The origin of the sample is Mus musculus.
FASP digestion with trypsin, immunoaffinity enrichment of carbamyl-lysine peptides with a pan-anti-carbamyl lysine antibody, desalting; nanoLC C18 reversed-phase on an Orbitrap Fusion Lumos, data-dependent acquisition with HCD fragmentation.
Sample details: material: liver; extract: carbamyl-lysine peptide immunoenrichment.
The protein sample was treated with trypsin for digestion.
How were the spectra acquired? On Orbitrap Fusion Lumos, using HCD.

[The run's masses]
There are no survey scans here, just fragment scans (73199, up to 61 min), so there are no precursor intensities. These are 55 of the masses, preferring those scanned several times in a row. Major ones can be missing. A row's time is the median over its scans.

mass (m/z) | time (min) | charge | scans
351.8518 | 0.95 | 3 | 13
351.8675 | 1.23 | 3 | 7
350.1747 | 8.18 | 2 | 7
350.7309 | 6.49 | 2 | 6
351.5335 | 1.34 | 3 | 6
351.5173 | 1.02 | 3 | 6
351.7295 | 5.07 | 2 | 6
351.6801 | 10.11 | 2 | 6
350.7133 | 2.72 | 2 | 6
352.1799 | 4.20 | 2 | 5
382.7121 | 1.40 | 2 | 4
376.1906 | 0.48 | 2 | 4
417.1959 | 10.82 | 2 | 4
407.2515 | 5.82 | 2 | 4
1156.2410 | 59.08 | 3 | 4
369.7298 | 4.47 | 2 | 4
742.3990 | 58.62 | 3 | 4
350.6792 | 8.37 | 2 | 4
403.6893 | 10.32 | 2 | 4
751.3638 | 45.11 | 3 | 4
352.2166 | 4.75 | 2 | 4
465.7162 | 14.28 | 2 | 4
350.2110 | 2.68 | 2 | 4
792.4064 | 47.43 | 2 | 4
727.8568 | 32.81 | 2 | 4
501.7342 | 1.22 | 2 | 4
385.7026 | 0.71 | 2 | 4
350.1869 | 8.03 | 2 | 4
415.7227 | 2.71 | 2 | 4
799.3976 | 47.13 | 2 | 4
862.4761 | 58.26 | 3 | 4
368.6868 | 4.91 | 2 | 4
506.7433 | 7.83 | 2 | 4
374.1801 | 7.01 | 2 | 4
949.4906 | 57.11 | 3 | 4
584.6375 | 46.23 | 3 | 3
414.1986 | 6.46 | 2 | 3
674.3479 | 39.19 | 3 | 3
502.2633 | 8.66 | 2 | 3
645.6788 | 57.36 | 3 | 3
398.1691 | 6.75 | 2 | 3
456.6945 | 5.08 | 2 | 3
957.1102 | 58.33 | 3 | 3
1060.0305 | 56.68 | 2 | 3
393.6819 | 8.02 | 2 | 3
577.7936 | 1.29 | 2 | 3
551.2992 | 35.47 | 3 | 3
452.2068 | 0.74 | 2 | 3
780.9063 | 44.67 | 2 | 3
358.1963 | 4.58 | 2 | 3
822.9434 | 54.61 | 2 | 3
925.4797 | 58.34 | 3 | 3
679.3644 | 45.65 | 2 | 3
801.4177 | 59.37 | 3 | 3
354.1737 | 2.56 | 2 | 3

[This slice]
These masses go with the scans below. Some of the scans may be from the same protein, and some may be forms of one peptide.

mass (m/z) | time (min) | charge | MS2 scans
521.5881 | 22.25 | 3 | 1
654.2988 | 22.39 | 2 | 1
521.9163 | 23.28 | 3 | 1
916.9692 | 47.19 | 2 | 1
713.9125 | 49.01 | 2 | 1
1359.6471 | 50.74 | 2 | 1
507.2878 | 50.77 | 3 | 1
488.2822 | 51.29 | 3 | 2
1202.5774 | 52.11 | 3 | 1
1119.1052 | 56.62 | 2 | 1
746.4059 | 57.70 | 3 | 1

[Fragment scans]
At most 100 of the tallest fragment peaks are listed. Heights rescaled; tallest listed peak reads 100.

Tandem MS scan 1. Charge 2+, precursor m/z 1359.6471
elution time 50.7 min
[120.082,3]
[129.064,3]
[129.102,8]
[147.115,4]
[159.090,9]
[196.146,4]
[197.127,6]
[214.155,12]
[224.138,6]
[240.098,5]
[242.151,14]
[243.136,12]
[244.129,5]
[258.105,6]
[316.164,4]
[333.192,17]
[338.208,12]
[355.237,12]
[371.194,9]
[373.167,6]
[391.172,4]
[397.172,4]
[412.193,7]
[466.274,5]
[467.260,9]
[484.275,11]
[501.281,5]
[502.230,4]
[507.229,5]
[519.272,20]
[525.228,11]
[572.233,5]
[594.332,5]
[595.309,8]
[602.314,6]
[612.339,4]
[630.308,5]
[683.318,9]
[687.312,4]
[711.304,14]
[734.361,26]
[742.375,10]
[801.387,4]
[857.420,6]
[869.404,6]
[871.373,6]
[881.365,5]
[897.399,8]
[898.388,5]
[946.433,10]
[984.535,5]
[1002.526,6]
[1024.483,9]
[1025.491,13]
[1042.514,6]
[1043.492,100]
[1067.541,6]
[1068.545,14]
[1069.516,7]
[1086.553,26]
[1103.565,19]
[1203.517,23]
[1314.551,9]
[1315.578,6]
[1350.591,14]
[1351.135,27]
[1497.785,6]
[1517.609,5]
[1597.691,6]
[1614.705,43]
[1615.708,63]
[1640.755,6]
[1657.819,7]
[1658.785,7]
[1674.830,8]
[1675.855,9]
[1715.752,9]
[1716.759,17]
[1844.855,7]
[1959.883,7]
Leading candidate: QLLEQFDKTPWQC(cam)PPDSQWWK picked at isotope +1 (0.90); else QLLEQFDKTPWQ(deam)C(cam)PPDSQWWK (0.05)
Protein: 2-hydroxyacyl-CoA lyase 1 (Hacl1, Q9QXE0)
Interpreted peaks (top candidate): 147.115 = y1, 333.192 = y2, 519.272 = y3, 734.361 = y5, 946.433 = y7, 1043.492 = y8, 1203.517 = y9, 1614.705 = y12, 1715.752 = y13, 242.151 = b2, 355.237 = b3, 484.275 = b4, 612.339 = b5, 1002.526 = b8, 1103.565 = b9, 129.102 = y1-H2O, 316.164 = y2-NH3, 630.308 = y4-NH3, 1025.491 = y8-H2O, 1314.551 = y10-NH3, 1597.691 = y12-NH3, 224.138 = b2-H2O, 338.208 = b3-NH3, 466.274 = b4-H2O, 594.332 = b5-H2O, 595.309 = b5-NH3, 742.375 = b6-NH3, 857.420 = b7-NH3, 984.535 = b8-H2O, 1086.553 = b9-NH3, 214.155 = a2, 244.129 = internal-DK, 371.194 = internal-LEQ, 373.167 = internal-WW, 397.172 = internal-PPDS, 525.228 = internal-PPDSQ, 711.304 = internal-PPDSQW, 120.082 = imm(F), 159.090 = imm(W), 1615.708 = y12 13C, 1716.759 = y13 13C

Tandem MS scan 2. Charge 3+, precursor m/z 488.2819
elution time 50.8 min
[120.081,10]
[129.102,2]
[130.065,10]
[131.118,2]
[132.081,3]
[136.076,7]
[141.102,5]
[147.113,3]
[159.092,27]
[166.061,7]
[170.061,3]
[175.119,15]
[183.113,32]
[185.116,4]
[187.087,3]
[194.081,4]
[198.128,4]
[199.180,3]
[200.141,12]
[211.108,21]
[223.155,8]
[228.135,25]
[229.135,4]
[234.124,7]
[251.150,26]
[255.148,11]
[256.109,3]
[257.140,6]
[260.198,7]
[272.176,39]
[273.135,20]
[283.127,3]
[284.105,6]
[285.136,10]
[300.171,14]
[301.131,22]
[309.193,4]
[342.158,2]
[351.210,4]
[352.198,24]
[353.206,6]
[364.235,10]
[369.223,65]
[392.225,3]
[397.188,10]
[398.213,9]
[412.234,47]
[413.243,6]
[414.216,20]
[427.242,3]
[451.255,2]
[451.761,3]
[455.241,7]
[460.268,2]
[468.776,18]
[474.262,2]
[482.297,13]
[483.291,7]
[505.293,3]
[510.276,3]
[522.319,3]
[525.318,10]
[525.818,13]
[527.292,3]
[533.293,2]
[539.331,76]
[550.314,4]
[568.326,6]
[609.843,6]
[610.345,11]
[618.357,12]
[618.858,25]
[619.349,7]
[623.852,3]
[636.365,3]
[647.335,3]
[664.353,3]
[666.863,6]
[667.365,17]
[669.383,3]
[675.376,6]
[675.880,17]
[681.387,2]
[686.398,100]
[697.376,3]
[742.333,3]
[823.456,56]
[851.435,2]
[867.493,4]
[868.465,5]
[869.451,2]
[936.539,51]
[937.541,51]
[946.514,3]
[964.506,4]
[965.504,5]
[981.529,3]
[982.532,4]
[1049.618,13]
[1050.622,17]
Leading candidate: LNWILHFGLPPR (0.99)
Protein: 2-hydroxyacyl-CoA lyase 1 (Hacl1, Q9QXE0)
Interpreted peaks: 175.119 = y1, 272.176 = y2, 369.223 = y3, 185.116 = y3²⁺, 539.331 = y5, 686.398 = y6, 823.456 = y7, 412.234 = y7²⁺, 936.539 = y8, 468.776 = y8²⁺, 1049.618 = y9, 525.318 = y9²⁺, 618.357 = y10²⁺, 675.376 = y11²⁺, 228.135 = b2, 414.216 = b3, 527.292 = b4, 981.529 = b8, 255.148 = y2-NH3, 352.198 = y3-NH3, 669.383 = y6-NH3, 460.268 = y8-NH3²⁺, 609.843 = y10-NH3²⁺, 666.863 = y11-NH3²⁺, 211.108 = b2-NH3, 397.188 = b3-NH3, 510.276 = b4-NH3, 964.506 = b8-NH3, 200.141 = a2, 223.155 = internal-LH-CO, 251.150 = internal-LH, 257.140 = internal-HF-CO, 273.135 = internal-NW-CO, 285.136 = internal-HF, 300.171 = internal-WI, 301.131 = internal-NW, 342.158 = internal-HFG, 364.235 = internal-ILH, 455.241 = internal-LHFG, 550.314 = internal-WILH, 120.081 = imm(F), 159.092 = imm(W), 937.541 = y8 13C

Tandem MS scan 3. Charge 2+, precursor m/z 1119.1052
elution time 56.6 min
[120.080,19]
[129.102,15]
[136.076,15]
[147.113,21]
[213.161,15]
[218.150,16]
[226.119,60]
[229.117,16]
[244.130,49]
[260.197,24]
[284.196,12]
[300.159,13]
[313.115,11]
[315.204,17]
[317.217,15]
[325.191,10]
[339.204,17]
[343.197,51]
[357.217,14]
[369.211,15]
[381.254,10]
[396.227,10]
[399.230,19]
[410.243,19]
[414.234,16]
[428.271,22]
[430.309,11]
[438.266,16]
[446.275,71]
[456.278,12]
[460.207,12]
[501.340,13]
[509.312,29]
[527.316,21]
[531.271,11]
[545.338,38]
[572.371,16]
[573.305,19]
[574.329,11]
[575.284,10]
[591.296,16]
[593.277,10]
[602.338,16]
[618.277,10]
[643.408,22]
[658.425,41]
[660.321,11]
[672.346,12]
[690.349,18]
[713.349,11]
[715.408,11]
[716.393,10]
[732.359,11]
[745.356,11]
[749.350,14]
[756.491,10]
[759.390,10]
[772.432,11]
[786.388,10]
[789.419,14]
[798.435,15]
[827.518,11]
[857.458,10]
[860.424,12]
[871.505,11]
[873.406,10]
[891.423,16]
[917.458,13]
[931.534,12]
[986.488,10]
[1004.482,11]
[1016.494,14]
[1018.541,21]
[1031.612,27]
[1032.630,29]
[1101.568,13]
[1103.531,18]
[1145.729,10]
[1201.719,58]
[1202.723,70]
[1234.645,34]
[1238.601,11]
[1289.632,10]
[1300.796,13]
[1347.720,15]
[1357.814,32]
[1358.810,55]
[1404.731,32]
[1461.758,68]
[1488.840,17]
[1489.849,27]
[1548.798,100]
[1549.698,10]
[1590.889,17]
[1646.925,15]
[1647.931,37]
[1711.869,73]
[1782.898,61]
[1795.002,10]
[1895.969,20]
Leading candidate: LDAGSFGTMGVGLGFAIAAALVAK (0.99)
Protein: 2-hydroxyacyl-CoA lyase 1 (Hacl1, Q9QXE0)
Interpreted peaks: 147.113 = y1, 218.150 = y2, 317.217 = y3, 430.309 = y4, 501.340 = y5, 572.371 = y6, 643.408 = y7, 756.491 = y8, 1031.612 = y11, 1201.719 = y13, 1300.796 = y14, 1357.814 = y15, 1488.840 = y16, 1646.925 = y18, 229.117 = b2, 300.159 = b3, 749.350 = b8, 129.102 = y1-H2O, 120.080 = imm(F), 1202.723 = y13 13C, 1489.849 = y16 13C
Apparently also in the isolation window: GSVVLAYSGGLDTSC(cam)ILVWLK (2+), giving 244.130 = b3, 260.197 = y2, 343.197 = b4, 446.275 = y3, 456.278 = b5, 527.316 = b6, 658.425 = y5, 931.534 = y7, 1234.645 = y10, 1548.798 = y14, 1711.869 = y15, 1782.898 = y16

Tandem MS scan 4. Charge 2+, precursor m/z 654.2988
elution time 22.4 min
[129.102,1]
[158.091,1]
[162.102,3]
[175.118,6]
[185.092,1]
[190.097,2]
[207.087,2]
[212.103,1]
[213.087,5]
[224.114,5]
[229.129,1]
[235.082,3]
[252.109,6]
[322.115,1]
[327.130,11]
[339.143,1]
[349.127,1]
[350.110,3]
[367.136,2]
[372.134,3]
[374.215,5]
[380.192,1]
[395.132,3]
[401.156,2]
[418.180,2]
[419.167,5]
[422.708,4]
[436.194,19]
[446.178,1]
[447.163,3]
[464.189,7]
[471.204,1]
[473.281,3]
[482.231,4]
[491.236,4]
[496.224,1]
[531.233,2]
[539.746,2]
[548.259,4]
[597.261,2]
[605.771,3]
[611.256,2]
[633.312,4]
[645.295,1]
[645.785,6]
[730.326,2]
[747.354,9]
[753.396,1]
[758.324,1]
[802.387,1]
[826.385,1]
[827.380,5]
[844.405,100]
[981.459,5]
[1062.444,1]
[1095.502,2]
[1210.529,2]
Leading candidate: PDNHPNC(cam)VGAAR (0.99)
Protein: 2-hydroxyacyl-CoA lyase 1 (Hacl1, Q9QXE0)
Interpreted peaks: 175.118 = y1, 374.215 = y4, 473.281 = y5, 633.312 = y6, 747.354 = y7, 844.405 = y8, 422.708 = y8²⁺, 981.459 = y9, 491.236 = y9²⁺, 1095.502 = y10, 548.259 = y10²⁺, 1210.529 = y11, 605.771 = y11²⁺, 213.087 = b2, 327.130 = b3, 464.189 = b4, 1062.444 = b10, 158.091 = y1-NH3, 229.129 = y2-NH3, 730.326 = y7-NH3, 827.380 = y8-NH3, 539.746 = y10-NH3²⁺, 597.261 = y11-NH3²⁺, 446.178 = b4-H2O, 447.163 = b4-NH3, 185.092 = a2, 436.194 = a4, 645.295 = precursor-H2O²⁺, 645.785 = precursor-NH3²⁺, 212.103 = internal-PN, 224.114 = internal-NH-CO, 252.109 = internal-NH, 367.136 = internal-DNH, 372.134 = internal-PNC(cam), 471.204 = internal-PNC(cam)V

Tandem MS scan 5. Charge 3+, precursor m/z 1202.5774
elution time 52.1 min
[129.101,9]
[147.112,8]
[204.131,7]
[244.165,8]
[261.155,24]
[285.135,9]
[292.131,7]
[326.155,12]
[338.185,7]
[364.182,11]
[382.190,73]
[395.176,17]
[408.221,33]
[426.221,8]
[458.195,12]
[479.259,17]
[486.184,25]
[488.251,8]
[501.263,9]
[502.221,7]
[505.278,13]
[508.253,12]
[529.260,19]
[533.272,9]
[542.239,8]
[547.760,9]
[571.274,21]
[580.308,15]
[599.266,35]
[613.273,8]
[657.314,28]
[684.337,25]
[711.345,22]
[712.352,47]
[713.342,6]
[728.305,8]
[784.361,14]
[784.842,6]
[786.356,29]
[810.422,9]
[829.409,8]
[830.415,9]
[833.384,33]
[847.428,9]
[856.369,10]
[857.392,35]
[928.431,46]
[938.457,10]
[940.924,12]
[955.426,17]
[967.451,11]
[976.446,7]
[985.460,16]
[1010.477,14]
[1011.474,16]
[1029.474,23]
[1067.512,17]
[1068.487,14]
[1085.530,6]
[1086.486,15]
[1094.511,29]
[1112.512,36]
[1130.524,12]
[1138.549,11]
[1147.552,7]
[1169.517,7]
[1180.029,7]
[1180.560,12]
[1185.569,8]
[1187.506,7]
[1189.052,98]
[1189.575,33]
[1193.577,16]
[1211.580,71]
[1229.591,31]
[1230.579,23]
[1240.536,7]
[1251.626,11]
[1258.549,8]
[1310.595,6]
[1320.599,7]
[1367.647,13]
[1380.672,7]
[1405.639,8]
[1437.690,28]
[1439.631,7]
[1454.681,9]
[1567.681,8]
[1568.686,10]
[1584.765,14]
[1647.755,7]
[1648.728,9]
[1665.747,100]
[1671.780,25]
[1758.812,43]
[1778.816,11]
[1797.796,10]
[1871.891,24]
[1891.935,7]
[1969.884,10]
Leading candidate: MLHFQEAATTVPPMC(cam)LLPNSHYEQVMTAFGGK (0.99)
Protein: 2-hydroxyacyl-CoA lyase 1 (Hacl1, Q9QXE0)
Interpreted peaks: 147.112 = y1, 204.131 = y2, 261.155 = y3, 408.221 = y4, 479.259 = y5, 580.308 = y6, 711.345 = y7, 810.422 = y8, 938.457 = y9, 1067.512 = y10, 1230.579 = y11, 1367.647 = y12, 1454.681 = y13, 1568.686 = y14, 1665.747 = y15, 833.384 = y15²⁺, 1891.935 = y17, 1189.052 = y21²⁺, 382.190 = b3, 529.260 = b4, 657.314 = b5, 786.356 = b6, 857.392 = b7, 928.431 = b8, 1029.474 = b9, 1130.524 = b10, 1229.591 = b11, 712.352 = b13²⁺, 129.101 = y1-H2O, 1647.755 = y15-H2O, 1648.728 = y15-NH3, 364.182 = b3-H2O, 1011.474 = b9-H2O, 1112.512 = b10-H2O, 1211.580 = b11-H2O, 1010.477 = b18-H2O²⁺, 501.263 = a4, 285.135 = internal-HF, 486.184 = internal-PPMC(cam), 599.266 = internal-PPMC(cam)L

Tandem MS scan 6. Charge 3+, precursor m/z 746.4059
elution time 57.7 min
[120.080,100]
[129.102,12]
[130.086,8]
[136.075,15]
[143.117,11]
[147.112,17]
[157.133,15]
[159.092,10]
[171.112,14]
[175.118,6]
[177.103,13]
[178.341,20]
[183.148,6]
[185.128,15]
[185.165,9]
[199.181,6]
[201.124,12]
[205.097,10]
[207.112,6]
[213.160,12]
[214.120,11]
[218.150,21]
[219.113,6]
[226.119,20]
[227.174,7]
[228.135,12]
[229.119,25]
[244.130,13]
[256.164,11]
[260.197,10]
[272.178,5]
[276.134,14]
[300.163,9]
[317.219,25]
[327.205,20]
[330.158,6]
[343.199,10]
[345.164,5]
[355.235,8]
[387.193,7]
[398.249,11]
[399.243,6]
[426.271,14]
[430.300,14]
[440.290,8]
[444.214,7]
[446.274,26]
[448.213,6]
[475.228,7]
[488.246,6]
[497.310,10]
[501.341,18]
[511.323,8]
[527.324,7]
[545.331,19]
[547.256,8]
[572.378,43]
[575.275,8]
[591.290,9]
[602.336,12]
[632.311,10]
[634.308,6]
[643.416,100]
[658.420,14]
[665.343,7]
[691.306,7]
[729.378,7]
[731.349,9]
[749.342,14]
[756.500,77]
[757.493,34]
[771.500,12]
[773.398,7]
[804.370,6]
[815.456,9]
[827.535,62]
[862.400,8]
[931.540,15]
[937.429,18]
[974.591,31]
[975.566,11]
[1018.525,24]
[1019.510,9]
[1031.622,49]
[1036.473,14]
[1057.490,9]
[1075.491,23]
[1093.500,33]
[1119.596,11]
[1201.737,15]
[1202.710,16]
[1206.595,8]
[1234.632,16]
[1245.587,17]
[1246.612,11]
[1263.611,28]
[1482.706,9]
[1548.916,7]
Same neutral mass as scan 3, in a different charge state. Recurring here: scan 3's y3, y4, y5, y6, y7, y8, y11 and y13.
Leading candidate: LDAGSFGTMGVGLGFAIAAALVAK (0.99)
Protein: 2-hydroxyacyl-CoA lyase 1 (Hacl1, Q9QXE0)
Interpreted peaks: 147.112 = y1, 218.150 = y2, 317.219 = y3, 430.300 = y4, 501.341 = y5, 572.378 = y6, 643.416 = y7, 756.500 = y8, 827.535 = y9, 974.591 = y10, 1031.622 = y11, 1201.737 = y13, 229.119 = b2, 444.214 = b5, 749.342 = b8, 1036.473 = b11, 1093.500 = b12, 1206.595 = b13, 1263.611 = b14, 129.102 = y1-H2O, 130.086 = y1-NH3, 815.456 = y18-NH3²⁺, 731.349 = b8-H2O, 1075.491 = b12-H2O, 1245.587 = b14-H2O, 201.124 = a2, 143.117 = internal-GL-CO, 157.133 = internal-AI-CO, 171.112 = internal-GL, 177.103 = internal-FG-CO, 185.128 = internal-AI, 185.165 = internal-LV-CO, 205.097 = internal-FG, 213.160 = internal-LV, 214.120 = internal-GVG, 219.113 = internal-FA, 228.135 = internal-GLG, 256.164 = internal-AIA, 276.134 = internal-GFA, 327.205 = internal-GVGL, 355.235 = internal-AALV, 120.080 = imm(F)

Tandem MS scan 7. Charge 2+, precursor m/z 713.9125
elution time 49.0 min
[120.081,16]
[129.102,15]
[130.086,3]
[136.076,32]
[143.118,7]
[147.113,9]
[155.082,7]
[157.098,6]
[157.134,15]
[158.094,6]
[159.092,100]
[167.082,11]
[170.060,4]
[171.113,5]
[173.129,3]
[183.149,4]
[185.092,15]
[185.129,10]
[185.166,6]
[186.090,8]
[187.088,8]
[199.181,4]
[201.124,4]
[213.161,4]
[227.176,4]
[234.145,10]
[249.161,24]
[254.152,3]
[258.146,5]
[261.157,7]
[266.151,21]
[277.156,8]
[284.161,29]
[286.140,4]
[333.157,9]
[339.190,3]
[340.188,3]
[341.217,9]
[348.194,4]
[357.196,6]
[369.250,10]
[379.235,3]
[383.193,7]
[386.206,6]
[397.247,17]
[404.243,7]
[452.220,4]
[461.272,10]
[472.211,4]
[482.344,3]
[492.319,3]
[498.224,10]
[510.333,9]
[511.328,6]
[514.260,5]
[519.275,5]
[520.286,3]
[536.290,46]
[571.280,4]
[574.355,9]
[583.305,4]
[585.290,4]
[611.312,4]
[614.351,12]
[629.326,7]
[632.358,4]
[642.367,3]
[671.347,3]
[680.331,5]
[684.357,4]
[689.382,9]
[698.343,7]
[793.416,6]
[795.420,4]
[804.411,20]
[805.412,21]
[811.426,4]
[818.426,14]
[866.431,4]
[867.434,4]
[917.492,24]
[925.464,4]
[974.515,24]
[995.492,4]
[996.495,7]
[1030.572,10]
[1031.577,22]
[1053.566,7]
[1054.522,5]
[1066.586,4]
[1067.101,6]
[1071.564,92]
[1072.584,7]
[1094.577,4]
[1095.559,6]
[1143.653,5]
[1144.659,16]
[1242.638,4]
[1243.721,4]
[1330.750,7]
Leading candidate: PSVILLGDIDAVSK (0.99)
Protein: 2-hydroxyacyl-CoA lyase 1 (Hacl1, Q9QXE0)
Interpreted peaks: 147.113 = y1, 234.145 = y2, 404.243 = y4, 519.275 = y5, 632.358 = y6, 804.411 = y8, 917.492 = y9, 1030.572 = y10, 1143.653 = y11, 185.092 = b2, 284.161 = b3, 397.247 = b4, 510.333 = b5, 129.102 = y1-H2O, 130.086 = y1-NH3, 614.351 = y6-H2O, 167.082 = b2-H2O, 266.151 = b3-H2O, 379.235 = b4-H2O, 492.319 = b5-H2O, 157.098 = a2, 369.250 = a4, 258.146 = internal-AVS, 286.140 = internal-LGD, 805.412 = y8 13C

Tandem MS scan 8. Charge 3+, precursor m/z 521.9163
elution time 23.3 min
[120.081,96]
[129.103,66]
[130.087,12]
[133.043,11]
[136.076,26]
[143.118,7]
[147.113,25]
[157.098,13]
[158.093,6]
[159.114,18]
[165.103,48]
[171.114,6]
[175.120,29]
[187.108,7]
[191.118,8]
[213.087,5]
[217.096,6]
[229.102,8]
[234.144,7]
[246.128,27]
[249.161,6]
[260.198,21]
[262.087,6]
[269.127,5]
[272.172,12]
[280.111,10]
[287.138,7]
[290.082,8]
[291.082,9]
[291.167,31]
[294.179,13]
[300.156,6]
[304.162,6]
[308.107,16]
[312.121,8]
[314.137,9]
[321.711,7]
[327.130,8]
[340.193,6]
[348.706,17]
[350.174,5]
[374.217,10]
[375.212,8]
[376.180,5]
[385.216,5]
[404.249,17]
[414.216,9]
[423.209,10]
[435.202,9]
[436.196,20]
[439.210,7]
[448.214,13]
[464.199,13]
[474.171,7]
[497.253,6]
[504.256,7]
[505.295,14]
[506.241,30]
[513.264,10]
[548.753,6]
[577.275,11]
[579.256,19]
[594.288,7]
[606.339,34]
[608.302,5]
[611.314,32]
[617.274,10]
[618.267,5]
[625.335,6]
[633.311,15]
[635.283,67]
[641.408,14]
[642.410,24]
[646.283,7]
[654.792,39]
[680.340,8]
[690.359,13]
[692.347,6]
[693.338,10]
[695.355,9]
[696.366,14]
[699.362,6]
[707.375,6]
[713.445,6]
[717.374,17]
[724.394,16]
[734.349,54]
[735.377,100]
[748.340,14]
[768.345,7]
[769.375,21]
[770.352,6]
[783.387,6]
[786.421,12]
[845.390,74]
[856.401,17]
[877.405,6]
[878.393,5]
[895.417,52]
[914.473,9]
Against scan 4, this peptide measures about 256.14 Da heavier. Recurring here: scan 4's y1, y4 and y6.
Leading candidate: GVVPDNHPN(deam)C(cam)VGAAR (0.98)
Protein: 2-hydroxyacyl-CoA lyase 1 (Hacl1, Q9QXE0)
Interpreted peaks: 175.120 = y1, 374.217 = y4, 633.311 = y6, 748.340 = y7, 845.390 = y8, 423.209 = y8²⁺, 548.753 = y10²⁺, 654.792 = y12²⁺, 157.098 = b2, 158.093 = y1-NH3, 646.283 = y12-NH3²⁺, 129.103 = a2, 133.043 = imm(C(cam))

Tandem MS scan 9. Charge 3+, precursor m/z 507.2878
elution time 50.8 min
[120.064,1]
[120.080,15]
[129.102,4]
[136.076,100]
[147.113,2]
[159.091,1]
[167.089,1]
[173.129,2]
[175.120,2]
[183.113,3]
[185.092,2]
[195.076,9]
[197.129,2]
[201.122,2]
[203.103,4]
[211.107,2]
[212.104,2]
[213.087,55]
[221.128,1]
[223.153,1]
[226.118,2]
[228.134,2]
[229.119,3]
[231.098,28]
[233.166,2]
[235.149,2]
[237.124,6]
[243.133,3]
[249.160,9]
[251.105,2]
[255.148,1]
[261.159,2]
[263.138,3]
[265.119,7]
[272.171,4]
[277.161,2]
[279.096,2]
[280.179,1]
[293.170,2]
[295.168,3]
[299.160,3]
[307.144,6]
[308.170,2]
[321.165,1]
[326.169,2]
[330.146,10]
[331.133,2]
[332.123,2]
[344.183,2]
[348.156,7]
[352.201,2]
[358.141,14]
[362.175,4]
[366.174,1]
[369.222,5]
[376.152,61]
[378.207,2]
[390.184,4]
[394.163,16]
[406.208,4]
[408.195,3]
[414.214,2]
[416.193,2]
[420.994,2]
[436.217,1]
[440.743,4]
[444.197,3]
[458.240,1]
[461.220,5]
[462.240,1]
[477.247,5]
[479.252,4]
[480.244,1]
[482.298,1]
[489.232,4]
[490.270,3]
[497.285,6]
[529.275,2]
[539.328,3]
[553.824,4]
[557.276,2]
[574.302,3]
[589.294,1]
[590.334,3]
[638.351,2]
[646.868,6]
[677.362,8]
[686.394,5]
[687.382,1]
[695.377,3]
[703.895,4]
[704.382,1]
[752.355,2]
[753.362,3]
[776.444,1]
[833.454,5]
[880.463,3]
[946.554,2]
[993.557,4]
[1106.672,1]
Leading candidate: LNWILH(cam)FGLPPR (0.40)
Protein: 2-hydroxyacyl-CoA lyase 1 (Hacl1, Q9QXE0), if the peptide is right
Interpreted peaks: 175.120 = y1, 272.171 = y2, 369.222 = y3, 539.328 = y5, 686.394 = y6, 880.463 = y7, 440.743 = y7²⁺, 993.557 = y8, 497.285 = y8²⁺, 553.824 = y9²⁺, 646.868 = y10²⁺, 703.895 = y11²⁺, 228.134 = b2, 414.214 = b3, 255.148 = y2-NH3, 352.201 = y3-NH3, 638.351 = y10-NH3²⁺, 695.377 = y11-NH3²⁺, 211.107 = b2-NH3, 120.080 = imm(F), 159.091 = imm(W)

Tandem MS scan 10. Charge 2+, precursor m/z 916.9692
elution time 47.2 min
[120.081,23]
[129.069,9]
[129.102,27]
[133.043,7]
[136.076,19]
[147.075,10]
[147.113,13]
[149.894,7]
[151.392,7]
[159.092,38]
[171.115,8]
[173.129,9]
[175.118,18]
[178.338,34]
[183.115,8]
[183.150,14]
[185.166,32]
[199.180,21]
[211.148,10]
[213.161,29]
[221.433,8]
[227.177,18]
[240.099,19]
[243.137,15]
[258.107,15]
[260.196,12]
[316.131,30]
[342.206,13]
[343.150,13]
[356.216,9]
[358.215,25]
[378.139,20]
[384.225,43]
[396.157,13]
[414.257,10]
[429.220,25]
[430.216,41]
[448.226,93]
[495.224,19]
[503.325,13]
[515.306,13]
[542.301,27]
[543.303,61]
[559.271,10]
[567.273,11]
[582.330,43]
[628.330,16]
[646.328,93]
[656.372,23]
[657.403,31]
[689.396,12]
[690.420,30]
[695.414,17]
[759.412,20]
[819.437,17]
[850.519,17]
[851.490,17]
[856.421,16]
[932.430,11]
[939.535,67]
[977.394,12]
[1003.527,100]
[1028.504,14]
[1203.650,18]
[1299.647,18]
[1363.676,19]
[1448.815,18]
Leading candidate: LVEQC(cam)SLPFLPTPM(ox)GK (0.99)
Protein: 2-hydroxyacyl-CoA lyase 1 (Hacl1, Q9QXE0)
Interpreted peaks: 147.113 = y1, 448.226 = y4, 646.328 = y6, 759.412 = y7, 1003.527 = y9, 1203.650 = y11, 1363.676 = y12, 213.161 = b2, 342.206 = b3, 129.102 = y1-H2O, 384.225 = y4-CH4SO, 430.216 = y4-H2O, 582.330 = y6-CH4SO, 695.414 = y7-CH4SO, 939.535 = y9-CH4SO, 185.166 = a2, 358.215 = internal-LPF, 120.081 = imm(F), 133.043 = imm(C(cam))

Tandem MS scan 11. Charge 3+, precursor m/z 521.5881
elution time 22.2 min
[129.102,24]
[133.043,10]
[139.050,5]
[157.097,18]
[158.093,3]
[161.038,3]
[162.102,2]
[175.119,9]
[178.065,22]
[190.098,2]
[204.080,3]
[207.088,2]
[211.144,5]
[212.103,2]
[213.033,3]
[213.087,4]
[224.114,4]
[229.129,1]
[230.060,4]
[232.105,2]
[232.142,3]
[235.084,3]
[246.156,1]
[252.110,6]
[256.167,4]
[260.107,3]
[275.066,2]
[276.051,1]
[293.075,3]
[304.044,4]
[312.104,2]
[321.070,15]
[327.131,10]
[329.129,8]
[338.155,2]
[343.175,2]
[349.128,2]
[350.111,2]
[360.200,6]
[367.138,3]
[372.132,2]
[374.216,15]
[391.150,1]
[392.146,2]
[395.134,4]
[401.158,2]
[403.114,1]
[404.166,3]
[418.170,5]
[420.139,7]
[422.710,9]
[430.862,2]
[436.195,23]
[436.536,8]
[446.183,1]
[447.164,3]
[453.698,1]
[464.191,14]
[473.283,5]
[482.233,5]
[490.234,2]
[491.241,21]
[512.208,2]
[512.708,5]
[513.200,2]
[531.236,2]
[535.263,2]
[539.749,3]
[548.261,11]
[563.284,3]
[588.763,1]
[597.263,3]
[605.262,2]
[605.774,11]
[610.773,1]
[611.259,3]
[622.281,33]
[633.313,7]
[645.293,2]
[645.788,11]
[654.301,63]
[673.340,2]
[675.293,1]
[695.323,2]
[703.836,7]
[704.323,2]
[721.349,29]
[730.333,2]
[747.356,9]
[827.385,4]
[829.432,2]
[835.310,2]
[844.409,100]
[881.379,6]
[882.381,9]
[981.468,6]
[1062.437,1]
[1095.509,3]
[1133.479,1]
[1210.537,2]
Relative to scan 8, this peptide measures about 0.98 Da lighter. Recurring here: that scan's b2, y1, y4 and y6. Moved by the same mass, divided by the ion's charge: that scan's y7 to 747.356, y8 to 844.409, y8²⁺ to 422.710, y10²⁺ to 548.261, y12²⁺ to 654.301.
Leading candidate: GVVPDNHPNC(cam)VGAAR (0.99)
Protein: 2-hydroxyacyl-CoA lyase 1 (Hacl1, Q9QXE0)
Interpreted peaks: 175.119 = y1, 246.156 = y2, 374.216 = y4, 473.283 = y5, 633.313 = y6, 747.356 = y7, 844.409 = y8, 422.710 = y8²⁺, 981.468 = y9, 491.241 = y9²⁺, 1095.509 = y10, 548.261 = y10²⁺, 1210.537 = y11, 605.774 = y11²⁺, 654.301 = y12²⁺, 436.536 = y12³⁺, 703.836 = y13²⁺, 157.097 = b2, 256.167 = b3, 158.093 = y1-NH3, 229.129 = y2-NH3, 730.333 = y7-NH3, 827.385 = y8-NH3, 539.749 = y10-NH3²⁺, 597.263 = y11-NH3²⁺, 645.293 = y12-H2O²⁺, 645.788 = y12-NH3²⁺, 695.323 = y13-NH3²⁺, 129.102 = a2, 212.103 = internal-PN, 213.087 = internal-PD, 224.114 = internal-NH-CO, 252.110 = internal-NH, 260.107 = internal-C(cam)V, 327.131 = internal-PDN, 367.138 = internal-DNH, 372.132 = internal-PNC(cam), 464.191 = internal-PDNH, 133.043 = imm(C(cam))
Apparently also in the isolation window: C(cam)C(cam)VMMQGR (2+), giving 232.142 = y2, 321.070 = b2, 360.200 = y3, 420.139 = b3, 622.281 = y5, 721.349 = y6, 881.379 = y7

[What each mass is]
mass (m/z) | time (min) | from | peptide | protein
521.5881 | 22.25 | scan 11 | GVVPDNHPNC(cam)VGAAR | Hacl1
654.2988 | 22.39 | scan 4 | PDNHPNC(cam)VGAAR | Hacl1
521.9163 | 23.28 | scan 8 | GVVPDNHPN(deam)C(cam)VGAAR | Hacl1
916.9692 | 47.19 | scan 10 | LVEQC(cam)SLPFLPTPM(ox)GK | Hacl1
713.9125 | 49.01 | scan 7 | PSVILLGDIDAVSK | Hacl1
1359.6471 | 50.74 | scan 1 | QLLEQFDKTPWQC(cam)PPDSQWWK picked at isotope +1 | Hacl1
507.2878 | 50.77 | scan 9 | LNWILH(cam)FGLPPR (only a guess) | Hacl1, if the peptide is right
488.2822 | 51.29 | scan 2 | LNWILHFGLPPR | Hacl1
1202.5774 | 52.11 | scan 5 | MLHFQEAATTVPPMC(cam)LLPNSHYEQVMTAFGGK | Hacl1
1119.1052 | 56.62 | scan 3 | LDAGSFGTMGVGLGFAIAAALVAK | Hacl1
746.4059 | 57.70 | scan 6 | LDAGSFGTMGVGLGFAIAAALVAK | Hacl1

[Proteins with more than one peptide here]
- Scans 1, 2, 3, 4, 5, 6, 7, 8, 10 and 11: 8 peptides of 2-hydroxyacyl-CoA lyase 1 (Hacl1, Q9QXE0). These scans cover residues 239-269, 286-297, 320-354, 421-444 and 500-531 of its 581 residues. Scan 9 may belong here too.